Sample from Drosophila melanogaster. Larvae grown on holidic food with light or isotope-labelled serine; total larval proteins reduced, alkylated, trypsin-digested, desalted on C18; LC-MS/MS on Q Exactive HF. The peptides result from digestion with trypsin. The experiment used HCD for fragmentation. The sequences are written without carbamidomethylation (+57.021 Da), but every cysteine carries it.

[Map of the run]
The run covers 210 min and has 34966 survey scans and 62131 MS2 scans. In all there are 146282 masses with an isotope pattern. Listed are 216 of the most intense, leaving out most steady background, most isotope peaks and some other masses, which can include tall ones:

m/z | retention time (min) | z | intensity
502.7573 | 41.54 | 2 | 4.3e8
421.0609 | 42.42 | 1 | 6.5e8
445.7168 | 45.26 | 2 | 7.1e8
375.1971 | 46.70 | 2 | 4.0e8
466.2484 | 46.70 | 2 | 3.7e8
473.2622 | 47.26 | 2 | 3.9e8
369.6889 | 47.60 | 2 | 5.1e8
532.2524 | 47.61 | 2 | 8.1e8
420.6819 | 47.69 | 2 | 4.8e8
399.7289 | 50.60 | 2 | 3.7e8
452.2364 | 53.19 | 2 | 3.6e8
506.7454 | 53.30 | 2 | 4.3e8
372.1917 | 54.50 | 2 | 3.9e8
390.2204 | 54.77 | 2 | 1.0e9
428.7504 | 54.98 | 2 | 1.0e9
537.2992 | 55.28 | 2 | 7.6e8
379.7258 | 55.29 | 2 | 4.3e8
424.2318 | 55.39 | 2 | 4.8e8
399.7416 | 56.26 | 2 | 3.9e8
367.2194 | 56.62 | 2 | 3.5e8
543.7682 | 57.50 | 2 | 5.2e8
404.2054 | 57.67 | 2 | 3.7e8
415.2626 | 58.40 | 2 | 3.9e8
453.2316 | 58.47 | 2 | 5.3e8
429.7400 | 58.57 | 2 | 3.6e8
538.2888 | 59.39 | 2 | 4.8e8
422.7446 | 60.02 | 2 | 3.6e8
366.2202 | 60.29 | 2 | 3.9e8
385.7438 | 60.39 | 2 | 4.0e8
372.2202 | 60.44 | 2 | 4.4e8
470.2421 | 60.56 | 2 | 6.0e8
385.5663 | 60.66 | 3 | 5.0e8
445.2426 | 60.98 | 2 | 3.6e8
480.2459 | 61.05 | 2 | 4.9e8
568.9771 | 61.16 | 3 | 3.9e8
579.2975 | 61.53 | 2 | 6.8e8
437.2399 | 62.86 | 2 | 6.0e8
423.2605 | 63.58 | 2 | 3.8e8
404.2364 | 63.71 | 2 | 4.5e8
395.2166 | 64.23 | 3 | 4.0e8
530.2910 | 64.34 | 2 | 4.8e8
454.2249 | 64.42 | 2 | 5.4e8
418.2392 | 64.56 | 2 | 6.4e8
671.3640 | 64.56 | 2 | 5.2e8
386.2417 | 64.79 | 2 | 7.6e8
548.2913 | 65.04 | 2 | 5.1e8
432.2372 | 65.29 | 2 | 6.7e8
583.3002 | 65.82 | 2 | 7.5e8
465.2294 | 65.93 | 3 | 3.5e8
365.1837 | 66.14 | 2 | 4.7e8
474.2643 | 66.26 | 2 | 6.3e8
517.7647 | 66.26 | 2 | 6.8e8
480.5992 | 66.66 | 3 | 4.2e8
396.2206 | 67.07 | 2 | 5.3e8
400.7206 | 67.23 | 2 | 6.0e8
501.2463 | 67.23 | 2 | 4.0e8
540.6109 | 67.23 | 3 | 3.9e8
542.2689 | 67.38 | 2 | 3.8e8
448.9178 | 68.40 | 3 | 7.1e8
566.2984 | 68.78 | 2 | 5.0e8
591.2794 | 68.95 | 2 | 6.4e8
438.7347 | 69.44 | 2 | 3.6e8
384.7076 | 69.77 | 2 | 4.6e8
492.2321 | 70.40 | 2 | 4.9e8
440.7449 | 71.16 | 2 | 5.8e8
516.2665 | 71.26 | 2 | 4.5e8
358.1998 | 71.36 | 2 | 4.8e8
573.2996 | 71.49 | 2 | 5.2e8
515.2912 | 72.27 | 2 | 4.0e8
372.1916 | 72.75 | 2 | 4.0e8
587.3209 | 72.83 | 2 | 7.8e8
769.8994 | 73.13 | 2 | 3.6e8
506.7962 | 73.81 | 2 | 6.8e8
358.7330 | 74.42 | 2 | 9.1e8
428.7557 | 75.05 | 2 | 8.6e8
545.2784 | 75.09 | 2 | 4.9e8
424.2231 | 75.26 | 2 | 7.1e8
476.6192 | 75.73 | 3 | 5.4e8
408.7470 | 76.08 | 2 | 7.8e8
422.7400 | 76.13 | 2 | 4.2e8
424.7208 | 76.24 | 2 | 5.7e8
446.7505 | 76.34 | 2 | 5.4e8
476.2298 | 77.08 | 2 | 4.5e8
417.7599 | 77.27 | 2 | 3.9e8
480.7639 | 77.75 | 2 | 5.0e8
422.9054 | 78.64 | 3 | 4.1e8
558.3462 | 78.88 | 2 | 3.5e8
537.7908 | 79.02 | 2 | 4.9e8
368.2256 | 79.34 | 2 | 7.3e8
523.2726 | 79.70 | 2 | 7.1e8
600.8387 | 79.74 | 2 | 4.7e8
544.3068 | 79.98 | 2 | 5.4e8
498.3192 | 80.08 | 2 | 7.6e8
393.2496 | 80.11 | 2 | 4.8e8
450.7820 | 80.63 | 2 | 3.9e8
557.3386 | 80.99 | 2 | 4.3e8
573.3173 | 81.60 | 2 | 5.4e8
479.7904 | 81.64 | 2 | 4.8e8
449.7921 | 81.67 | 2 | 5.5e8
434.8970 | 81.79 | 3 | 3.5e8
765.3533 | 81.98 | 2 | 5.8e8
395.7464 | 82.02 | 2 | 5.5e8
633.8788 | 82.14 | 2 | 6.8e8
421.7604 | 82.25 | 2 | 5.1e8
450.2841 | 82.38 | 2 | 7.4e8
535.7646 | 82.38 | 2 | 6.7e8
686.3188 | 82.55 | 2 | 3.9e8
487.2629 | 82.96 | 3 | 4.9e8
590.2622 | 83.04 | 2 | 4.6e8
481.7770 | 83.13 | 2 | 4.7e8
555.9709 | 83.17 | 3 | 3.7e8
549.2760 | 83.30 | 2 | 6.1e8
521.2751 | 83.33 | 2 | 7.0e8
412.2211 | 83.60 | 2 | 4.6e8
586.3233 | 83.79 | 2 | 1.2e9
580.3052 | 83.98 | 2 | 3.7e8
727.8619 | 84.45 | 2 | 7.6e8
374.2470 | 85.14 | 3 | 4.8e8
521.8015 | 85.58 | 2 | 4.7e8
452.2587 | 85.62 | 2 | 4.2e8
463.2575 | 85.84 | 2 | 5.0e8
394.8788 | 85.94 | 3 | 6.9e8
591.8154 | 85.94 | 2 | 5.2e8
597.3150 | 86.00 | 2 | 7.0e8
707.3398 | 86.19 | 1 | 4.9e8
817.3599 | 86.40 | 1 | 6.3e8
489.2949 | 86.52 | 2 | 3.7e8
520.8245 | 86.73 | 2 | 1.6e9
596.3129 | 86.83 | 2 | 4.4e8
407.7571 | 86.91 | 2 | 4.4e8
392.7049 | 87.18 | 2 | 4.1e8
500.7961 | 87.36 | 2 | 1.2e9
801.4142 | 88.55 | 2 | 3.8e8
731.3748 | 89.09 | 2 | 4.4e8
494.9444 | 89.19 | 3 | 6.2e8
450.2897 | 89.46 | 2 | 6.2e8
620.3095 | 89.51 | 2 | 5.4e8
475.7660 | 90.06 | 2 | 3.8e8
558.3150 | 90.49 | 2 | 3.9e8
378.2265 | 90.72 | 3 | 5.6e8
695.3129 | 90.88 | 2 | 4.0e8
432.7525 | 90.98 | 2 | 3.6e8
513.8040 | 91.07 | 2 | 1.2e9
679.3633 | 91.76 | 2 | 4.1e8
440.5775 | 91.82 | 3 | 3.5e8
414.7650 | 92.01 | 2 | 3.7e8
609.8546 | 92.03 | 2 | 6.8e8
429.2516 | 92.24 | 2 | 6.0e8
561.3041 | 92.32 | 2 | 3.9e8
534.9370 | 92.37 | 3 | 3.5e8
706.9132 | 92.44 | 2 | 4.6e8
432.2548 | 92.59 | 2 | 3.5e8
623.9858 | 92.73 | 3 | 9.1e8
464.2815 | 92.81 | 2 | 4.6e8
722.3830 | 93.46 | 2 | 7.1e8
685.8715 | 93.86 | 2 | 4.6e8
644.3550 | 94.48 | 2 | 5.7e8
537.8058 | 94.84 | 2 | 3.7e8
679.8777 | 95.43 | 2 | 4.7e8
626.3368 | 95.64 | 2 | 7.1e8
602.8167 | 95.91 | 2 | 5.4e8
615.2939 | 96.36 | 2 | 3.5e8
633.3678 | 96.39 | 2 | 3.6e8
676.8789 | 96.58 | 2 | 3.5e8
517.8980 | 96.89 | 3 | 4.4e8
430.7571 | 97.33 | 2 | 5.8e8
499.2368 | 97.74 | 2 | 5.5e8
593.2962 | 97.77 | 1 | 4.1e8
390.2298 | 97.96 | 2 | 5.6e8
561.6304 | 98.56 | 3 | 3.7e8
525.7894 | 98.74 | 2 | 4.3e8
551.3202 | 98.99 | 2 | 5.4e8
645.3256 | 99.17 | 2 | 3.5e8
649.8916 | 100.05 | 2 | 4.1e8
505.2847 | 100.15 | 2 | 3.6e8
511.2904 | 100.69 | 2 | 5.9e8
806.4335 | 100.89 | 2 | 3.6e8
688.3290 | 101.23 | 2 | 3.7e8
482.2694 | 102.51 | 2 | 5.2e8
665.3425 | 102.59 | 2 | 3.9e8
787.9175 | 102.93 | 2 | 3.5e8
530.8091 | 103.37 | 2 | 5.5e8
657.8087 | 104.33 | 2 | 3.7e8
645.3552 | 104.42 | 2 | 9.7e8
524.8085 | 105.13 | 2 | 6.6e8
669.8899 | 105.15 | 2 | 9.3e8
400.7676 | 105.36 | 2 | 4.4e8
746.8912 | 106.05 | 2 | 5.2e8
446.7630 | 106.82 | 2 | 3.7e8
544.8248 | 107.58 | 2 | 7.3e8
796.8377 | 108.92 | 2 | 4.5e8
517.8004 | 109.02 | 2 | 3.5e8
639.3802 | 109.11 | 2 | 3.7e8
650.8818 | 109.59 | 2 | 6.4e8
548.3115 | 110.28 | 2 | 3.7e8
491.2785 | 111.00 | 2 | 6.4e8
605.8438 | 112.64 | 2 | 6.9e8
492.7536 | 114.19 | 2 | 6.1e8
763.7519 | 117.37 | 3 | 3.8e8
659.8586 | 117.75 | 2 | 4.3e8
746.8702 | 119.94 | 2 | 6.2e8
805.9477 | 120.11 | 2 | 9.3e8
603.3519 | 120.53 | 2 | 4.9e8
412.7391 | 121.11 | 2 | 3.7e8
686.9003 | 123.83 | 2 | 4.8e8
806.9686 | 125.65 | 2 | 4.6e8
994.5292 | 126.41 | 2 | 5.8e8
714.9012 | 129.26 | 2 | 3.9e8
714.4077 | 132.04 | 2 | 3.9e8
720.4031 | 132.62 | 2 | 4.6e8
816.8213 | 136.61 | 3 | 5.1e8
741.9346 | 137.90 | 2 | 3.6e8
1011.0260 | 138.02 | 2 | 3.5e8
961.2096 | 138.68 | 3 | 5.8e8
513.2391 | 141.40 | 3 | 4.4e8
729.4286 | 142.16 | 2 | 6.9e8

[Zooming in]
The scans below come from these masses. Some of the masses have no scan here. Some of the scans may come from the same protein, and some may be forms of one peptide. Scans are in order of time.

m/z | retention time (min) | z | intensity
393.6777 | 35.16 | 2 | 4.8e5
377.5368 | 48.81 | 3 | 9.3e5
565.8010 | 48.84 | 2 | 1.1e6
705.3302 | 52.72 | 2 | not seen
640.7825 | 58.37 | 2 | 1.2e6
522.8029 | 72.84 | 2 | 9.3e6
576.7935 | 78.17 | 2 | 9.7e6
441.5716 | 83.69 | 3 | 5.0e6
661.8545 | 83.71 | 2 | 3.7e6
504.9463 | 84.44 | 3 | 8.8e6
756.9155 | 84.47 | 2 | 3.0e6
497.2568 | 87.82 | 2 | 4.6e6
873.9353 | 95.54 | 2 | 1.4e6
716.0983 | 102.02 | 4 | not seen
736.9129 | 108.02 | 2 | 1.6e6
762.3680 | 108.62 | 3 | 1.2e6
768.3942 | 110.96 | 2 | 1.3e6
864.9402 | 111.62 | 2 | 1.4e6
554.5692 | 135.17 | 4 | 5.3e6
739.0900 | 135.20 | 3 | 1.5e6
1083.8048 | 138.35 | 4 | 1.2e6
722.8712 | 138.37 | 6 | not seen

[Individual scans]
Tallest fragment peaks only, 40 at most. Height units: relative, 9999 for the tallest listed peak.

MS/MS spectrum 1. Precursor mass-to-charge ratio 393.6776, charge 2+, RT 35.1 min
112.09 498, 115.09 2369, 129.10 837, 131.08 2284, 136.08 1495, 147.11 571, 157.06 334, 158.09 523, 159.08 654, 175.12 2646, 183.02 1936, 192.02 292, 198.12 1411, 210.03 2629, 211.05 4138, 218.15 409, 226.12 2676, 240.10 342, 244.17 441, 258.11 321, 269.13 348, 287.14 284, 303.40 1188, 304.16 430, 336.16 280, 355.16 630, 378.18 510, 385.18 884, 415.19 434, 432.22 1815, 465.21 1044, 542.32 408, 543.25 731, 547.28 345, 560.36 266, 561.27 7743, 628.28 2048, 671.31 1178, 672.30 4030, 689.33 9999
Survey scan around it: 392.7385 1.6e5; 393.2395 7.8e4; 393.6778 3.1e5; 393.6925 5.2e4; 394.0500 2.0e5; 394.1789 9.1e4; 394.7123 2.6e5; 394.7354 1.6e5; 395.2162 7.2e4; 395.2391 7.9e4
Annotation:
147.11 y1 +K
218.15 y2 +A
378.18 y3 +C
465.21 y4 +S
628.28 y5 +Y
159.08 b2 +SA
129.10 y1-H2O
131.08 a2
136.08 Imm-Y
Potential peptides:
  SAYSCAK, 0.90
Protein: RE01590p (Dmel\CG13126, Q9VL60)

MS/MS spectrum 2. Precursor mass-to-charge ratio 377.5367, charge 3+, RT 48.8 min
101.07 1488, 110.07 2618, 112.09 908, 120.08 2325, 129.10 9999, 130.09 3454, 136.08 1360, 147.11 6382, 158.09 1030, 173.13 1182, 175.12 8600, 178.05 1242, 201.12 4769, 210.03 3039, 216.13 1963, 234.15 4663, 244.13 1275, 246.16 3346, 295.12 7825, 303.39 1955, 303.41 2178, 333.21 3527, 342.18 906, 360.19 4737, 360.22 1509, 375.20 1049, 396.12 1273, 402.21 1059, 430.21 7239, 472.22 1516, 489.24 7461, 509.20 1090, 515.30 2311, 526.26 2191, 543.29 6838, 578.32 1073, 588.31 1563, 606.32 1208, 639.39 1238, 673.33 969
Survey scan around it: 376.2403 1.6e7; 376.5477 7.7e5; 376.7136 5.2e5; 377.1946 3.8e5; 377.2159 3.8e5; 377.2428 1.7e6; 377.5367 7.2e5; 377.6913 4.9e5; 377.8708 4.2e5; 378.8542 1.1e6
Annotation:
175.12 y1 +R
246.16 y2 +A
375.20 y3 +E
489.24 y4 +N
588.31 y5 +V
430.21 b4
543.29 b5 +L
158.09 y1-NH3
472.22 y4-NH3
526.26 b5-NH3
402.21 a4
515.30 a5
112.09 Imm-R-NH3
Potential peptides:
  RGSELVNEAR, 0.99
Protein: RE01590p (Dmel\CG13126, Q9VL60)

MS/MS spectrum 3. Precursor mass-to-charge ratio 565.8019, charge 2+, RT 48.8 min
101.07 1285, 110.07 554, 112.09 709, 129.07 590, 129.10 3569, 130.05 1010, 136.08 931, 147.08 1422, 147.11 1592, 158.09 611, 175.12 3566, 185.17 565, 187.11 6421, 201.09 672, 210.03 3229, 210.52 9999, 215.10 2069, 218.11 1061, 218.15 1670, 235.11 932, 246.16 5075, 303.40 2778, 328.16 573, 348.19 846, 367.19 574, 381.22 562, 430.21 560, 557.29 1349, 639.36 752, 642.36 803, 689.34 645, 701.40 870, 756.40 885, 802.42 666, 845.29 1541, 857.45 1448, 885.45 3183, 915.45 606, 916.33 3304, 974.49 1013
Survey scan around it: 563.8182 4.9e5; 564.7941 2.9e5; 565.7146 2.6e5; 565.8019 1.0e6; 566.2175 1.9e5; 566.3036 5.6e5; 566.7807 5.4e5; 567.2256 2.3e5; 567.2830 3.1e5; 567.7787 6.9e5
The same neutral mass as scan 2, in a different charge state and at about the same time. The peaks in common include that scan's b4, y1 and y2.
Annotation:
175.12 y1 +R
246.16 y2 +A
701.40 y6
974.49 y9 +GSE
430.21 b4
642.36 b6 +LV
756.40 b7 +N
885.45 b8 +E
158.09 y1-NH3
857.45 a8
557.29 precursor-NH3++
112.09 Imm-R-NH3
Potential peptides:
  RGSELVNEAR, 0.99
Protein: RE01590p (Dmel\CG13126, Q9VL60)

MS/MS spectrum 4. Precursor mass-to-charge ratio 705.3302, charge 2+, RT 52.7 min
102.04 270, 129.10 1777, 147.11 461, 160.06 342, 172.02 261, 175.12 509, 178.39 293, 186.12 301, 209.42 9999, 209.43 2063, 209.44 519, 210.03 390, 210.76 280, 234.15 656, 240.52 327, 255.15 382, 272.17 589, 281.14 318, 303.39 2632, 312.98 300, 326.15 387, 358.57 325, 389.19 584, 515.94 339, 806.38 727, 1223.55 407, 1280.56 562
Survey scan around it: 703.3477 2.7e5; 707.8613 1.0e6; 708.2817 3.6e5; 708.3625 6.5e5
Annotation:
175.12 y1 +R
272.17 y2 +P
806.38 y7
1223.55 y11
1280.56 y12 +G
186.12 b2 +KG
255.15 b3-H2O
Potential peptides:
  KGSQSDSSSSWPR with an M+1 precursor, 0.90
Protein: RE01590p (Dmel\CG13126, Q9VL60)

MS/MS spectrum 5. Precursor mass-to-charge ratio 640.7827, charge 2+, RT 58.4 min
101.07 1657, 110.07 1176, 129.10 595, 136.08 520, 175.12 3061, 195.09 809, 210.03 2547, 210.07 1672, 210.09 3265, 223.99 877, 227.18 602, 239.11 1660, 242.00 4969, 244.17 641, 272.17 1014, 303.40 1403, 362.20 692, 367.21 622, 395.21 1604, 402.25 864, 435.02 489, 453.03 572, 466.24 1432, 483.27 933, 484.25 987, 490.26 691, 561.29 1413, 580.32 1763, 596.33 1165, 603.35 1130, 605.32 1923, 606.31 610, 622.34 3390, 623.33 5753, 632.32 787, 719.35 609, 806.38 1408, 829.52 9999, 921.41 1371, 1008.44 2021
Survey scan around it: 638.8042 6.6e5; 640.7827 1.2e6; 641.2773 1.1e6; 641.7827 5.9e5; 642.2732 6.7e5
Annotation:
175.12 y1 +R
272.17 y2 +P
632.32 y5 +SSW
719.35 y6 +S
806.38 y7 +S
921.41 y8 +D
1008.44 y9 +S
101.07 Imm-Q
Potential peptides:
  GSQSDSSSSWPR, 0.90
Protein: RE01590p (Dmel\CG13126, Q9VL60)

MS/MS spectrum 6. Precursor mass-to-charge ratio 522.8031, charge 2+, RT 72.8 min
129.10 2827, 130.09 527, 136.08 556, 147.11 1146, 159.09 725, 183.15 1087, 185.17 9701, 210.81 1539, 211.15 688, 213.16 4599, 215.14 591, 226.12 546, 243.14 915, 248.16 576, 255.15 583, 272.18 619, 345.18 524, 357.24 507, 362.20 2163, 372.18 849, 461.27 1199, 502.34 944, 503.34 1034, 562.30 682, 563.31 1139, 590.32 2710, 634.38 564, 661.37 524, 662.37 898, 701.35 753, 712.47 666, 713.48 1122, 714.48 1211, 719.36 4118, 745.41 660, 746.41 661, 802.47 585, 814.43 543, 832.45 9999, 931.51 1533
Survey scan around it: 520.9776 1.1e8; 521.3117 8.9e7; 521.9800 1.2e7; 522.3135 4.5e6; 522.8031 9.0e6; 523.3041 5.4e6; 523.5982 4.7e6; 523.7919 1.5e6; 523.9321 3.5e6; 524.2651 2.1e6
Annotation:
147.11 y1 +K
248.16 y2 +T
362.20 y3 +N
461.27 y4 +V
590.32 y5 +E
719.36 y6 +E
832.45 y7 +I
931.51 y8 +V
213.16 b2 +IV
129.10 y1-H2O
130.09 y1-NH3
345.18 y3-NH3
701.35 y6-H2O
814.43 y7-H2O
185.17 a2
215.14 int. IE-CO
243.14 int. IE
372.18 int. IEE
Potential peptides:
  IVIEEVNTK, 0.99
Protein: RE01590p (Dmel\CG13126, Q9VL60)

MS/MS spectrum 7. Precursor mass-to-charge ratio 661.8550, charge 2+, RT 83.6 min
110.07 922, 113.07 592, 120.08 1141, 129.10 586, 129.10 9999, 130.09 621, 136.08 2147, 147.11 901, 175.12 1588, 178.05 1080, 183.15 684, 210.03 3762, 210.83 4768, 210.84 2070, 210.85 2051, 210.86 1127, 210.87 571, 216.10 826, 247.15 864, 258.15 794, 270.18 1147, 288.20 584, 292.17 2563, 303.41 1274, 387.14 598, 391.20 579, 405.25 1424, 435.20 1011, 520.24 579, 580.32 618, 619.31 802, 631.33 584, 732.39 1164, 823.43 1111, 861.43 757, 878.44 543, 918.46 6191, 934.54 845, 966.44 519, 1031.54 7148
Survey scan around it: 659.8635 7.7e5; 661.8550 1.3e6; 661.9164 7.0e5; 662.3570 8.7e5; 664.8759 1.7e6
Annotation:
175.12 y1 +R
391.20 y3 +SE
520.24 y4 +E
619.31 y5 +V
732.39 y6 +L
861.43 y7 +E
918.46 y8 +G
1031.54 y9 +I
580.32 y10++ +K
292.17 b2 +YK
405.25 b3 +I
136.08 Imm-Y
Potential peptides:
  YKIGELVESER, 0.99
Protein: Cytochrome b5 (Cyt-b5, Q9V4N3)

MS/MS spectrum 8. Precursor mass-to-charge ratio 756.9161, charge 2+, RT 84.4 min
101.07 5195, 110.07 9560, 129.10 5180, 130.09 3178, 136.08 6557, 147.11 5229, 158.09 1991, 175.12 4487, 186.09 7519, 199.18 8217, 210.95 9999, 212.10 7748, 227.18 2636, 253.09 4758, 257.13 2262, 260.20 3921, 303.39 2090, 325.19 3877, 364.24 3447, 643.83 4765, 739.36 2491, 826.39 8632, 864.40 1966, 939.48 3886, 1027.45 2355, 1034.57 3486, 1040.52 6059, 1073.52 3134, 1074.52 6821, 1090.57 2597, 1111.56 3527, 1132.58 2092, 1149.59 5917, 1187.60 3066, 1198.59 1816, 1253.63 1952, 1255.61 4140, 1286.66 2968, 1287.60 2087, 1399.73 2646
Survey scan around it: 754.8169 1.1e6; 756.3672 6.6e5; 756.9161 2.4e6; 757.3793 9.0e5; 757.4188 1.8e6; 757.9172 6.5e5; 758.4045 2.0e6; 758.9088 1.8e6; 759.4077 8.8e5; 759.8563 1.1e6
Annotation:
147.11 y1 +K
260.20 y2 +I
1034.57 y9
1149.59 y10 +D
1286.66 y11 +H
643.83 y11++
1399.73 y12 +I
227.18 b2 +LI
364.24 b3 +H
1090.57 b10
1253.63 b11 +Y
129.10 y1-H2O
130.09 y1-NH3
1132.58 y10-NH3
199.18 a2
158.09 int. GQ-CO
186.09 int. GQ
253.09 int. HD
257.13 int. QQ
101.07 Imm-Q
110.07 Imm-H
136.08 Imm-Y
Potential peptides:
  LIHDGQQLNAYIK, 0.99
Protein: RE01590p (Dmel\CG13126, Q9VL60)

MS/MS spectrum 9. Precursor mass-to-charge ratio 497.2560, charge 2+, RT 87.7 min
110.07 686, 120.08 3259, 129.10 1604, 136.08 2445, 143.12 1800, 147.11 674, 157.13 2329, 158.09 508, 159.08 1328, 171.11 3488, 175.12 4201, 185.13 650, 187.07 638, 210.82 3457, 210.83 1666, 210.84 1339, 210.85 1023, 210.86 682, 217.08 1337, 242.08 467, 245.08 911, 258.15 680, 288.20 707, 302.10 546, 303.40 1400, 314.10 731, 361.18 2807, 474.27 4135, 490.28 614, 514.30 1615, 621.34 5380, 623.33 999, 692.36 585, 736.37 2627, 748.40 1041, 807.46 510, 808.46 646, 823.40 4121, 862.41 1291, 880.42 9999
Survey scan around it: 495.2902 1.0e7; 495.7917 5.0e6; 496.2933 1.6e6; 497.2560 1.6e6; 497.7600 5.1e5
Annotation:
175.12 y1 +R
361.18 y3 +AD
474.27 y4 +L
621.34 y5 +F
736.37 y6 +D
823.40 y7 +S
880.42 y8 +G
171.11 b2 +LG
258.15 b3 +S
158.09 y1-NH3
862.41 y8-H2O
143.12 a2
157.13 int. LA-CO
159.08 int. AD-CO
185.13 int. LA
187.07 int. AD
120.08 Imm-F
Potential peptides:
  LGSDFLADR, 0.99
Protein: RE01590p (Dmel\CG13126, Q9VL60)

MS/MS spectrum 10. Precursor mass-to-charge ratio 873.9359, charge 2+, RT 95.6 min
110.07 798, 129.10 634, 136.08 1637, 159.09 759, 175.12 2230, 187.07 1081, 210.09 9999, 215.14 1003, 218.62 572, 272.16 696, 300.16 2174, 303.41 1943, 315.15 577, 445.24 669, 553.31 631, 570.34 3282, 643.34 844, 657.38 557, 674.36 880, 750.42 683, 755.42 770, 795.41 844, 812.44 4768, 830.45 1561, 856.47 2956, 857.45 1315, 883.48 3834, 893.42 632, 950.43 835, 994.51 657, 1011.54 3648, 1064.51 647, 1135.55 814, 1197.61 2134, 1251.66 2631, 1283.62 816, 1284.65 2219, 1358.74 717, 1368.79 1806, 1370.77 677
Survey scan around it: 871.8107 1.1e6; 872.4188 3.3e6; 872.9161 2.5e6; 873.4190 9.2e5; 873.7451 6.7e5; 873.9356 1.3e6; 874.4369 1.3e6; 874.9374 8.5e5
Annotation:
175.12 y1 +R
570.34 y5
755.42 y7 +GQ
812.44 y8 +G
883.48 y9 +A
1011.54 y10 +Q
1197.61 y11 +W
1284.65 y12 +S
187.07 b2 +GE
300.16 b3 +L
553.31 y5-NH3
795.41 y8-NH3
994.51 y10-NH3
272.16 a3
315.15 int. WQ
136.08 Imm-Y
159.09 Imm-W
Potential peptides:
  GELYSWQAGGQPNAIR, 0.99
Protein: Regucalcin (smp-30, H8F4T3)

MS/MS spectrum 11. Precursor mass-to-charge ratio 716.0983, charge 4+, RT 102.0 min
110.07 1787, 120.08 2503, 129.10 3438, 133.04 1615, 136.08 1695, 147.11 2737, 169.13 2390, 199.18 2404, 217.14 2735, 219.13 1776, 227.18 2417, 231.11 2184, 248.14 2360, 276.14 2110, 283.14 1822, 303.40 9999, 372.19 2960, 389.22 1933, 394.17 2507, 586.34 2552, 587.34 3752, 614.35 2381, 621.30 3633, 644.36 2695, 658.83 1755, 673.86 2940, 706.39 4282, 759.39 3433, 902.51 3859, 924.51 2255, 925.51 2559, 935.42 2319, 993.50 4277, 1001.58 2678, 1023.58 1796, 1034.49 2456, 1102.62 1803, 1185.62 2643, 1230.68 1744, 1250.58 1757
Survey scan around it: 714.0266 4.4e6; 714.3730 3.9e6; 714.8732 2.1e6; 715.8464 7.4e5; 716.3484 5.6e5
Annotation:
644.36 y5
993.50 y8 +PHD
1250.58 y10 +PC
276.14 b2 +QF
389.22 b3 +L
372.19 b3-NH3
248.14 a2
110.07 Imm-H
120.08 Imm-F
133.04 Imm-C(cam)
Potential peptides:
  QFLLEQEQEGHTVAPCPHDLVCPR with an M+1 precursor, 0.90
Protein: RE01590p (Dmel\CG13126, Q9VL60)

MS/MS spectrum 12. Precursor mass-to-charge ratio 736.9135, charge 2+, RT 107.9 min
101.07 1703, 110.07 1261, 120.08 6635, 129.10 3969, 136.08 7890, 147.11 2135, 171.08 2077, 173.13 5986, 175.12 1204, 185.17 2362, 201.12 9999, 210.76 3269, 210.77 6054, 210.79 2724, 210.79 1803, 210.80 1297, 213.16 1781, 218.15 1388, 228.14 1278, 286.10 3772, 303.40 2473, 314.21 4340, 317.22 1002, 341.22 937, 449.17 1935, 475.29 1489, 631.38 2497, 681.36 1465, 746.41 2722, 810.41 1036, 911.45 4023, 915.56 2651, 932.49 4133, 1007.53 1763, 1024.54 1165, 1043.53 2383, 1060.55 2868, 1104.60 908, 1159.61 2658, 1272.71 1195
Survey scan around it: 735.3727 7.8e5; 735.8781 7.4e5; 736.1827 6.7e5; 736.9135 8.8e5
Annotation:
147.11 y1 +K
218.15 y2 +A
317.22 y3 +V
475.29 y5 +SA
631.38 y7 +GV
746.41 y8 +D
932.49 y9 +W
1060.55 y10 +Q
1159.61 y11 +V
1272.71 y12 +I
201.12 b2 +TV
314.21 b3 +I
129.10 y1-H2O
1043.53 y10-NH3
173.13 a2
341.22 int. IVQ
101.07 Imm-Q
Potential peptides:
  TVIVQWDGVSAVAK, 0.99
Protein: Regucalcin (smp-30, H8F4T3)

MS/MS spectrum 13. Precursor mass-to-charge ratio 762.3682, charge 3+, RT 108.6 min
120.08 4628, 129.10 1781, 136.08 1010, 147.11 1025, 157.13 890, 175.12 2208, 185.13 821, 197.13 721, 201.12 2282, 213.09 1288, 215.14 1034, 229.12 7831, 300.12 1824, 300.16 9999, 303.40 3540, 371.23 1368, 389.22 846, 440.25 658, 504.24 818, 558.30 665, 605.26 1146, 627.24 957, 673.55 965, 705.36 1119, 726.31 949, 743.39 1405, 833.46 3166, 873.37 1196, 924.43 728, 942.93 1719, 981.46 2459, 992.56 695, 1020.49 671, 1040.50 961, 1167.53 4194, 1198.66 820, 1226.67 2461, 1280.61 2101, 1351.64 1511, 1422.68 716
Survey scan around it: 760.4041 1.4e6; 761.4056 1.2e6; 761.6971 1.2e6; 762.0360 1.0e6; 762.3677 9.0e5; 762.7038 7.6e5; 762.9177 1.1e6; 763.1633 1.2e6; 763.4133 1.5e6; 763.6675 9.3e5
Annotation:
175.12 y1 +R
389.22 y3 +VD
504.24 y4 +D
924.43 y7 +PHW
981.46 y8 +G
1167.53 y10 +GE
1280.61 y11 +L
1351.64 y12 +A
1422.68 y13 +A
942.93 y17++
229.12 b2 +VE
300.16 b3 +A
201.12 a2
157.13 int. AL-CO
185.13 int. AL
197.13 int. VP
213.09 int. PD
300.12 int. PDS
605.26 int. PDSYAA
136.08 Imm-Y
Potential peptides:
  VEAVPDSYAALGEGPHWDVDR with an M+2 precursor, 0.99
Protein: Regucalcin (smp-30, H8F4T3)

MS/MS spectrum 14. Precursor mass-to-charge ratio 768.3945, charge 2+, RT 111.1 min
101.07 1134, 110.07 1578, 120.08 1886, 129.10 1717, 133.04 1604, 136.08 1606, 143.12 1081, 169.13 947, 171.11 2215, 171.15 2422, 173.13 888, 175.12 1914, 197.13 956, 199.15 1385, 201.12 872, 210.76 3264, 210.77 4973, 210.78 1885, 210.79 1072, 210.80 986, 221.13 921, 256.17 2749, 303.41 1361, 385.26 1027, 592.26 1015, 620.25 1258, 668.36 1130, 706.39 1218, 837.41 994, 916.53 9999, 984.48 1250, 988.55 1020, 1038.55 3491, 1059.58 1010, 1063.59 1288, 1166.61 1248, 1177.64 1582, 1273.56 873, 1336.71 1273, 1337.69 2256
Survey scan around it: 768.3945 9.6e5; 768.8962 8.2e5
Annotation:
175.12 y1 +R
385.26 y3 +PL
706.39 y6 +SYA
916.53 y8 +PI
1063.59 y9 +F
1177.64 y10 +N
620.25 b5
171.11 a2
592.26 a5
120.08 Imm-F
133.04 Imm-C(cam)
136.08 Imm-Y
Potential peptides:
  TPCNFPISYAPLR, 0.99
Protein: RE01590p (Dmel\CG13126, Q9VL60)
Another precursor seems to contribute: VVGLQGDVVSTLGYK (2+, m/z 767.93): b2 199.15, b3 256.17, y6 668.36, y10 1038.55, y11 1166.61, y13 1336.71

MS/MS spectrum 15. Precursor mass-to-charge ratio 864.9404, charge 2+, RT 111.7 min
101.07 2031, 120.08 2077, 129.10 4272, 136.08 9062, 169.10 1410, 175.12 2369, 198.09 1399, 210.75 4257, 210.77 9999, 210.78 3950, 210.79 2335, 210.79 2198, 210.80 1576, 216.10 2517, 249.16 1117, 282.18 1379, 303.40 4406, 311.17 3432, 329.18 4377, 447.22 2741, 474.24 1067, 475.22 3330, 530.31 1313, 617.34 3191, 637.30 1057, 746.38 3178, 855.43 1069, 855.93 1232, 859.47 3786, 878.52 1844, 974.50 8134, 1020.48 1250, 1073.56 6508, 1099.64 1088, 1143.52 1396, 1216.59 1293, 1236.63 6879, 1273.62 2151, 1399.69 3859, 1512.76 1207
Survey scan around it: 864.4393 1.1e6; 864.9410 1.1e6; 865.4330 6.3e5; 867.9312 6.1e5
Annotation:
175.12 y1 +R
530.31 y5
617.34 y6 +S
746.38 y7 +E
859.47 y8 +L
974.50 y9 +D
1073.56 y10 +V
1236.63 y11 +Y
1399.69 y12 +Y
216.10 b2 +QS
329.18 b3 +L
198.09 b2-H2O
311.17 b3-H2O
474.24 b4-H2O
475.22 b4-NH3
637.30 b5-H2O
101.07 a1
855.43 precursor-H2O++
136.08 Imm-Y
855.93 precursor-H2O++ M+1
Potential peptides:
  QSLYYVDLESAGINR with an M+1 precursor, 0.99
Protein: Regucalcin (smp-30, H8F4T3)

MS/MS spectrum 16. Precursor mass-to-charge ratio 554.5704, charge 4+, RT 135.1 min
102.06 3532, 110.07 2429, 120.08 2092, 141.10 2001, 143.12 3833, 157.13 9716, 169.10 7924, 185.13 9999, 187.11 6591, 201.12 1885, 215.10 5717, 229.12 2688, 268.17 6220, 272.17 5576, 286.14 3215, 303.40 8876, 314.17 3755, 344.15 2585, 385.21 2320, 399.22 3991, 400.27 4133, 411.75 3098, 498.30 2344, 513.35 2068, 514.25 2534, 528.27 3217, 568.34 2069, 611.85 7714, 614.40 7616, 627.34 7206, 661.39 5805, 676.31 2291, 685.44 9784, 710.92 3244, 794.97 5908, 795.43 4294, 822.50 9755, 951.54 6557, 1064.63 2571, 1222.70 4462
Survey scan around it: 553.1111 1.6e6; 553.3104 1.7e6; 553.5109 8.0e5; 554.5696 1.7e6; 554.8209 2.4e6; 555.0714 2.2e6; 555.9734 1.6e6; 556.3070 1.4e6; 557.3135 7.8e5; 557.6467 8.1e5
Annotation:
272.17 y2 +PR
400.27 y3 +K
513.35 y4 +L
614.40 y5 +T
685.44 y6 +A
822.50 y7 +H
411.75 y7++
951.54 y8 +E
1064.63 y9 +L
568.34 y10++ +A
1222.70 y11 +S
611.85 y11++
661.39 y12++ +V
710.92 y13++ +V
794.97 y15++ +PA
185.13 b2 +IA
399.22 b4 +VD
498.30 b5 +V
627.34 b6 +E
795.43 b8 +PA
157.13 a2
141.10 int. PA-CO
169.10 int. PA
187.11 int. VS
201.12 int. VE-CO
215.10 int. VD
229.12 int. VE
268.17 int. PAV
286.14 int. AVD
314.17 int. VDV
344.15 int. DVE
385.21 int. AVDV
102.06 Imm-E
110.07 Imm-H
Potential peptides:
  IAVDVEPAVVSALEHATLKPR, 0.99
Protein: RE01590p (Dmel\CG13126, Q9VL60)

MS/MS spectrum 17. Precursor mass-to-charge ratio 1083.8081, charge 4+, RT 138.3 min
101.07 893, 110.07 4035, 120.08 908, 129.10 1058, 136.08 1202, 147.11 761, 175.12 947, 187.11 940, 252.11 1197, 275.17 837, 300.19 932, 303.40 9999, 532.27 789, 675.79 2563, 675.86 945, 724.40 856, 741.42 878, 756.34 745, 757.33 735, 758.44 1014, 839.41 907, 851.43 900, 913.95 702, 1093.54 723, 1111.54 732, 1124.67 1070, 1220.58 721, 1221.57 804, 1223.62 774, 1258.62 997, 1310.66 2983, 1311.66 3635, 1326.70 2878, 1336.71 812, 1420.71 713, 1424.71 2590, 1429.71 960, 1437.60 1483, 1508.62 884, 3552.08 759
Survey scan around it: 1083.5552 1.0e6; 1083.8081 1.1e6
Annotation:
147.11 y1 +K
275.17 y3 +AG
532.27 y5 +EQ
758.44 y7 +LI
1326.70 y13
1258.62 y23++
839.41 y23+++
252.11 b2 +HN
1223.62 b10
1336.71 b11 +I
851.43 b14++ +HNN
129.10 y1-H2O
187.11 y2-NH3
741.42 y7-NH3
101.07 Imm-Q
110.07 Imm-H
120.08 Imm-F
136.08 Imm-Y
Potential peptides:
  HNTNKDTWLLIHNNIYDVTAFLNEHPGGEEVLIEQAGK with an M+2 precursor, 0.85
Protein: Cytochrome b5 (Cyt-b5, Q9V4N3)

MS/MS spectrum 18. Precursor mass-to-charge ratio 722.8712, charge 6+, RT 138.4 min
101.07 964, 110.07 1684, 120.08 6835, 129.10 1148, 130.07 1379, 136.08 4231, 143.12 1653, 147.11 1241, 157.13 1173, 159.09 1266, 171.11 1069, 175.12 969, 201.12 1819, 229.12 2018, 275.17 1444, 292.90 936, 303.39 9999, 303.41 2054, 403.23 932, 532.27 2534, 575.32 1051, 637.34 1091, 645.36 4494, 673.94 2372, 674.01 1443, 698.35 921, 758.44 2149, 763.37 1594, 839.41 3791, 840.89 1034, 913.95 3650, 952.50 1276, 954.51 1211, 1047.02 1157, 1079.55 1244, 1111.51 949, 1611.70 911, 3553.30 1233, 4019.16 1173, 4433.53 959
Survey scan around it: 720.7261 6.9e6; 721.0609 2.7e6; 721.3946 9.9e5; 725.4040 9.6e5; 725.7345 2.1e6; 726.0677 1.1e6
Annotation:
147.11 y1 +K
275.17 y3 +AG
403.23 y4 +Q
532.27 y5 +E
645.36 y6 +I
758.44 y7 +L
839.41 y23+++
1047.02 b17++
698.35 b17+++
129.10 y1-H2O
201.12 int. VT
229.12 int. EV
101.07 Imm-Q
110.07 Imm-H
120.08 Imm-F
136.08 Imm-Y
159.09 Imm-W
Potential peptides:
  HNTNKDTWLLIHNNIYDVTAFLNEHPGGEEVLIEQAGK with an M+2 precursor, 0.55
Protein: Cytochrome b5 (Cyt-b5, Q9V4N3), if the peptide is right

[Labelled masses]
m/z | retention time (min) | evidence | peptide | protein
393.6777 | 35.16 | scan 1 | SAYSCAK | RE01590p (Q9VL60)
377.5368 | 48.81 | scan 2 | RGSELVNEAR | RE01590p (Q9VL60)
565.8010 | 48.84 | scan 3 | RGSELVNEAR | RE01590p (Q9VL60)
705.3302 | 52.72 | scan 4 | KGSQSDSSSSWPR with an M+1 precursor | RE01590p (Q9VL60)
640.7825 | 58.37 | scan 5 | GSQSDSSSSWPR | RE01590p (Q9VL60)
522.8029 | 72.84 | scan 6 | IVIEEVNTK | RE01590p (Q9VL60)
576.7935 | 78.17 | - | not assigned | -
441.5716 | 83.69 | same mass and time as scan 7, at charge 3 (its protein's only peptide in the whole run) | YKIGELVESER | Cyt-b5 (rests on one peptide)
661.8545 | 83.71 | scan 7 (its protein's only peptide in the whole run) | YKIGELVESER | Cyt-b5 (rests on one peptide)
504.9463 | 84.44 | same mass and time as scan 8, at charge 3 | LIHDGQQLNAYIK | RE01590p (Q9VL60)
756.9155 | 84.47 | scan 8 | LIHDGQQLNAYIK | RE01590p (Q9VL60)
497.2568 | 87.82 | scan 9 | LGSDFLADR | RE01590p (Q9VL60)
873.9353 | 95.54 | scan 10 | GELYSWQAGGQPNAIR | smp-30
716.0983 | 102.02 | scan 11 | QFLLEQEQEGHTVAPCPHDLVCPR with an M+1 precursor | RE01590p (Q9VL60)
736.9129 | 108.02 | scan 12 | TVIVQWDGVSAVAK | smp-30
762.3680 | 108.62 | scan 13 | VEAVPDSYAALGEGPHWDVDR with an M+2 precursor | smp-30
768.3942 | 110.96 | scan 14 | TPCNFPISYAPLR | RE01590p (Q9VL60)
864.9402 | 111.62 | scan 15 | QSLYYVDLESAGINR with an M+1 precursor | smp-30
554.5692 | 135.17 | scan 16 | IAVDVEPAVVSALEHATLKPR | RE01590p (Q9VL60)
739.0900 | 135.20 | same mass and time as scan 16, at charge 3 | IAVDVEPAVVSALEHATLKPR | RE01590p (Q9VL60)
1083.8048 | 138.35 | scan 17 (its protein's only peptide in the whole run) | HNTNKDTWLLIHNNIYDVTAFLNEHPGGEEVLIEQAGK with an M+2 precursor | Cyt-b5 (rests on one peptide)
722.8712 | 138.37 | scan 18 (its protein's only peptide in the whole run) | HNTNKDTWLLIHNNIYDVTAFLNEHPGGEEVLIEQAGK with an M+2 precursor (uncertain) | Cyt-b5, if the peptide is right (rests on one peptide)

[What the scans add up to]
- Scans 1, 2, 3, 4, 5, 6, 8, 9, 11, 14 and 16: 10 peptides of RE01590p (Dmel\CG13126, Q9VL60). These scans cover residues 23-43, 76-88, 105-113, 304-337, 345-366, 378-390 and 426-432 of its 463 residues.
- Scans 7 and 17: 2 peptides of Cytochrome b5 (Cyt-b5, Q9V4N3). These scans cover residues 17-54 and 76-86 of its 134 residues. Scan 18 may belong here too.
- Scans 10, 12, 13 and 15: 4 peptides of Regucalcin (smp-30, H8F4T3). These scans cover residues 8-43, 83-96 and 141-156 of its 306 residues.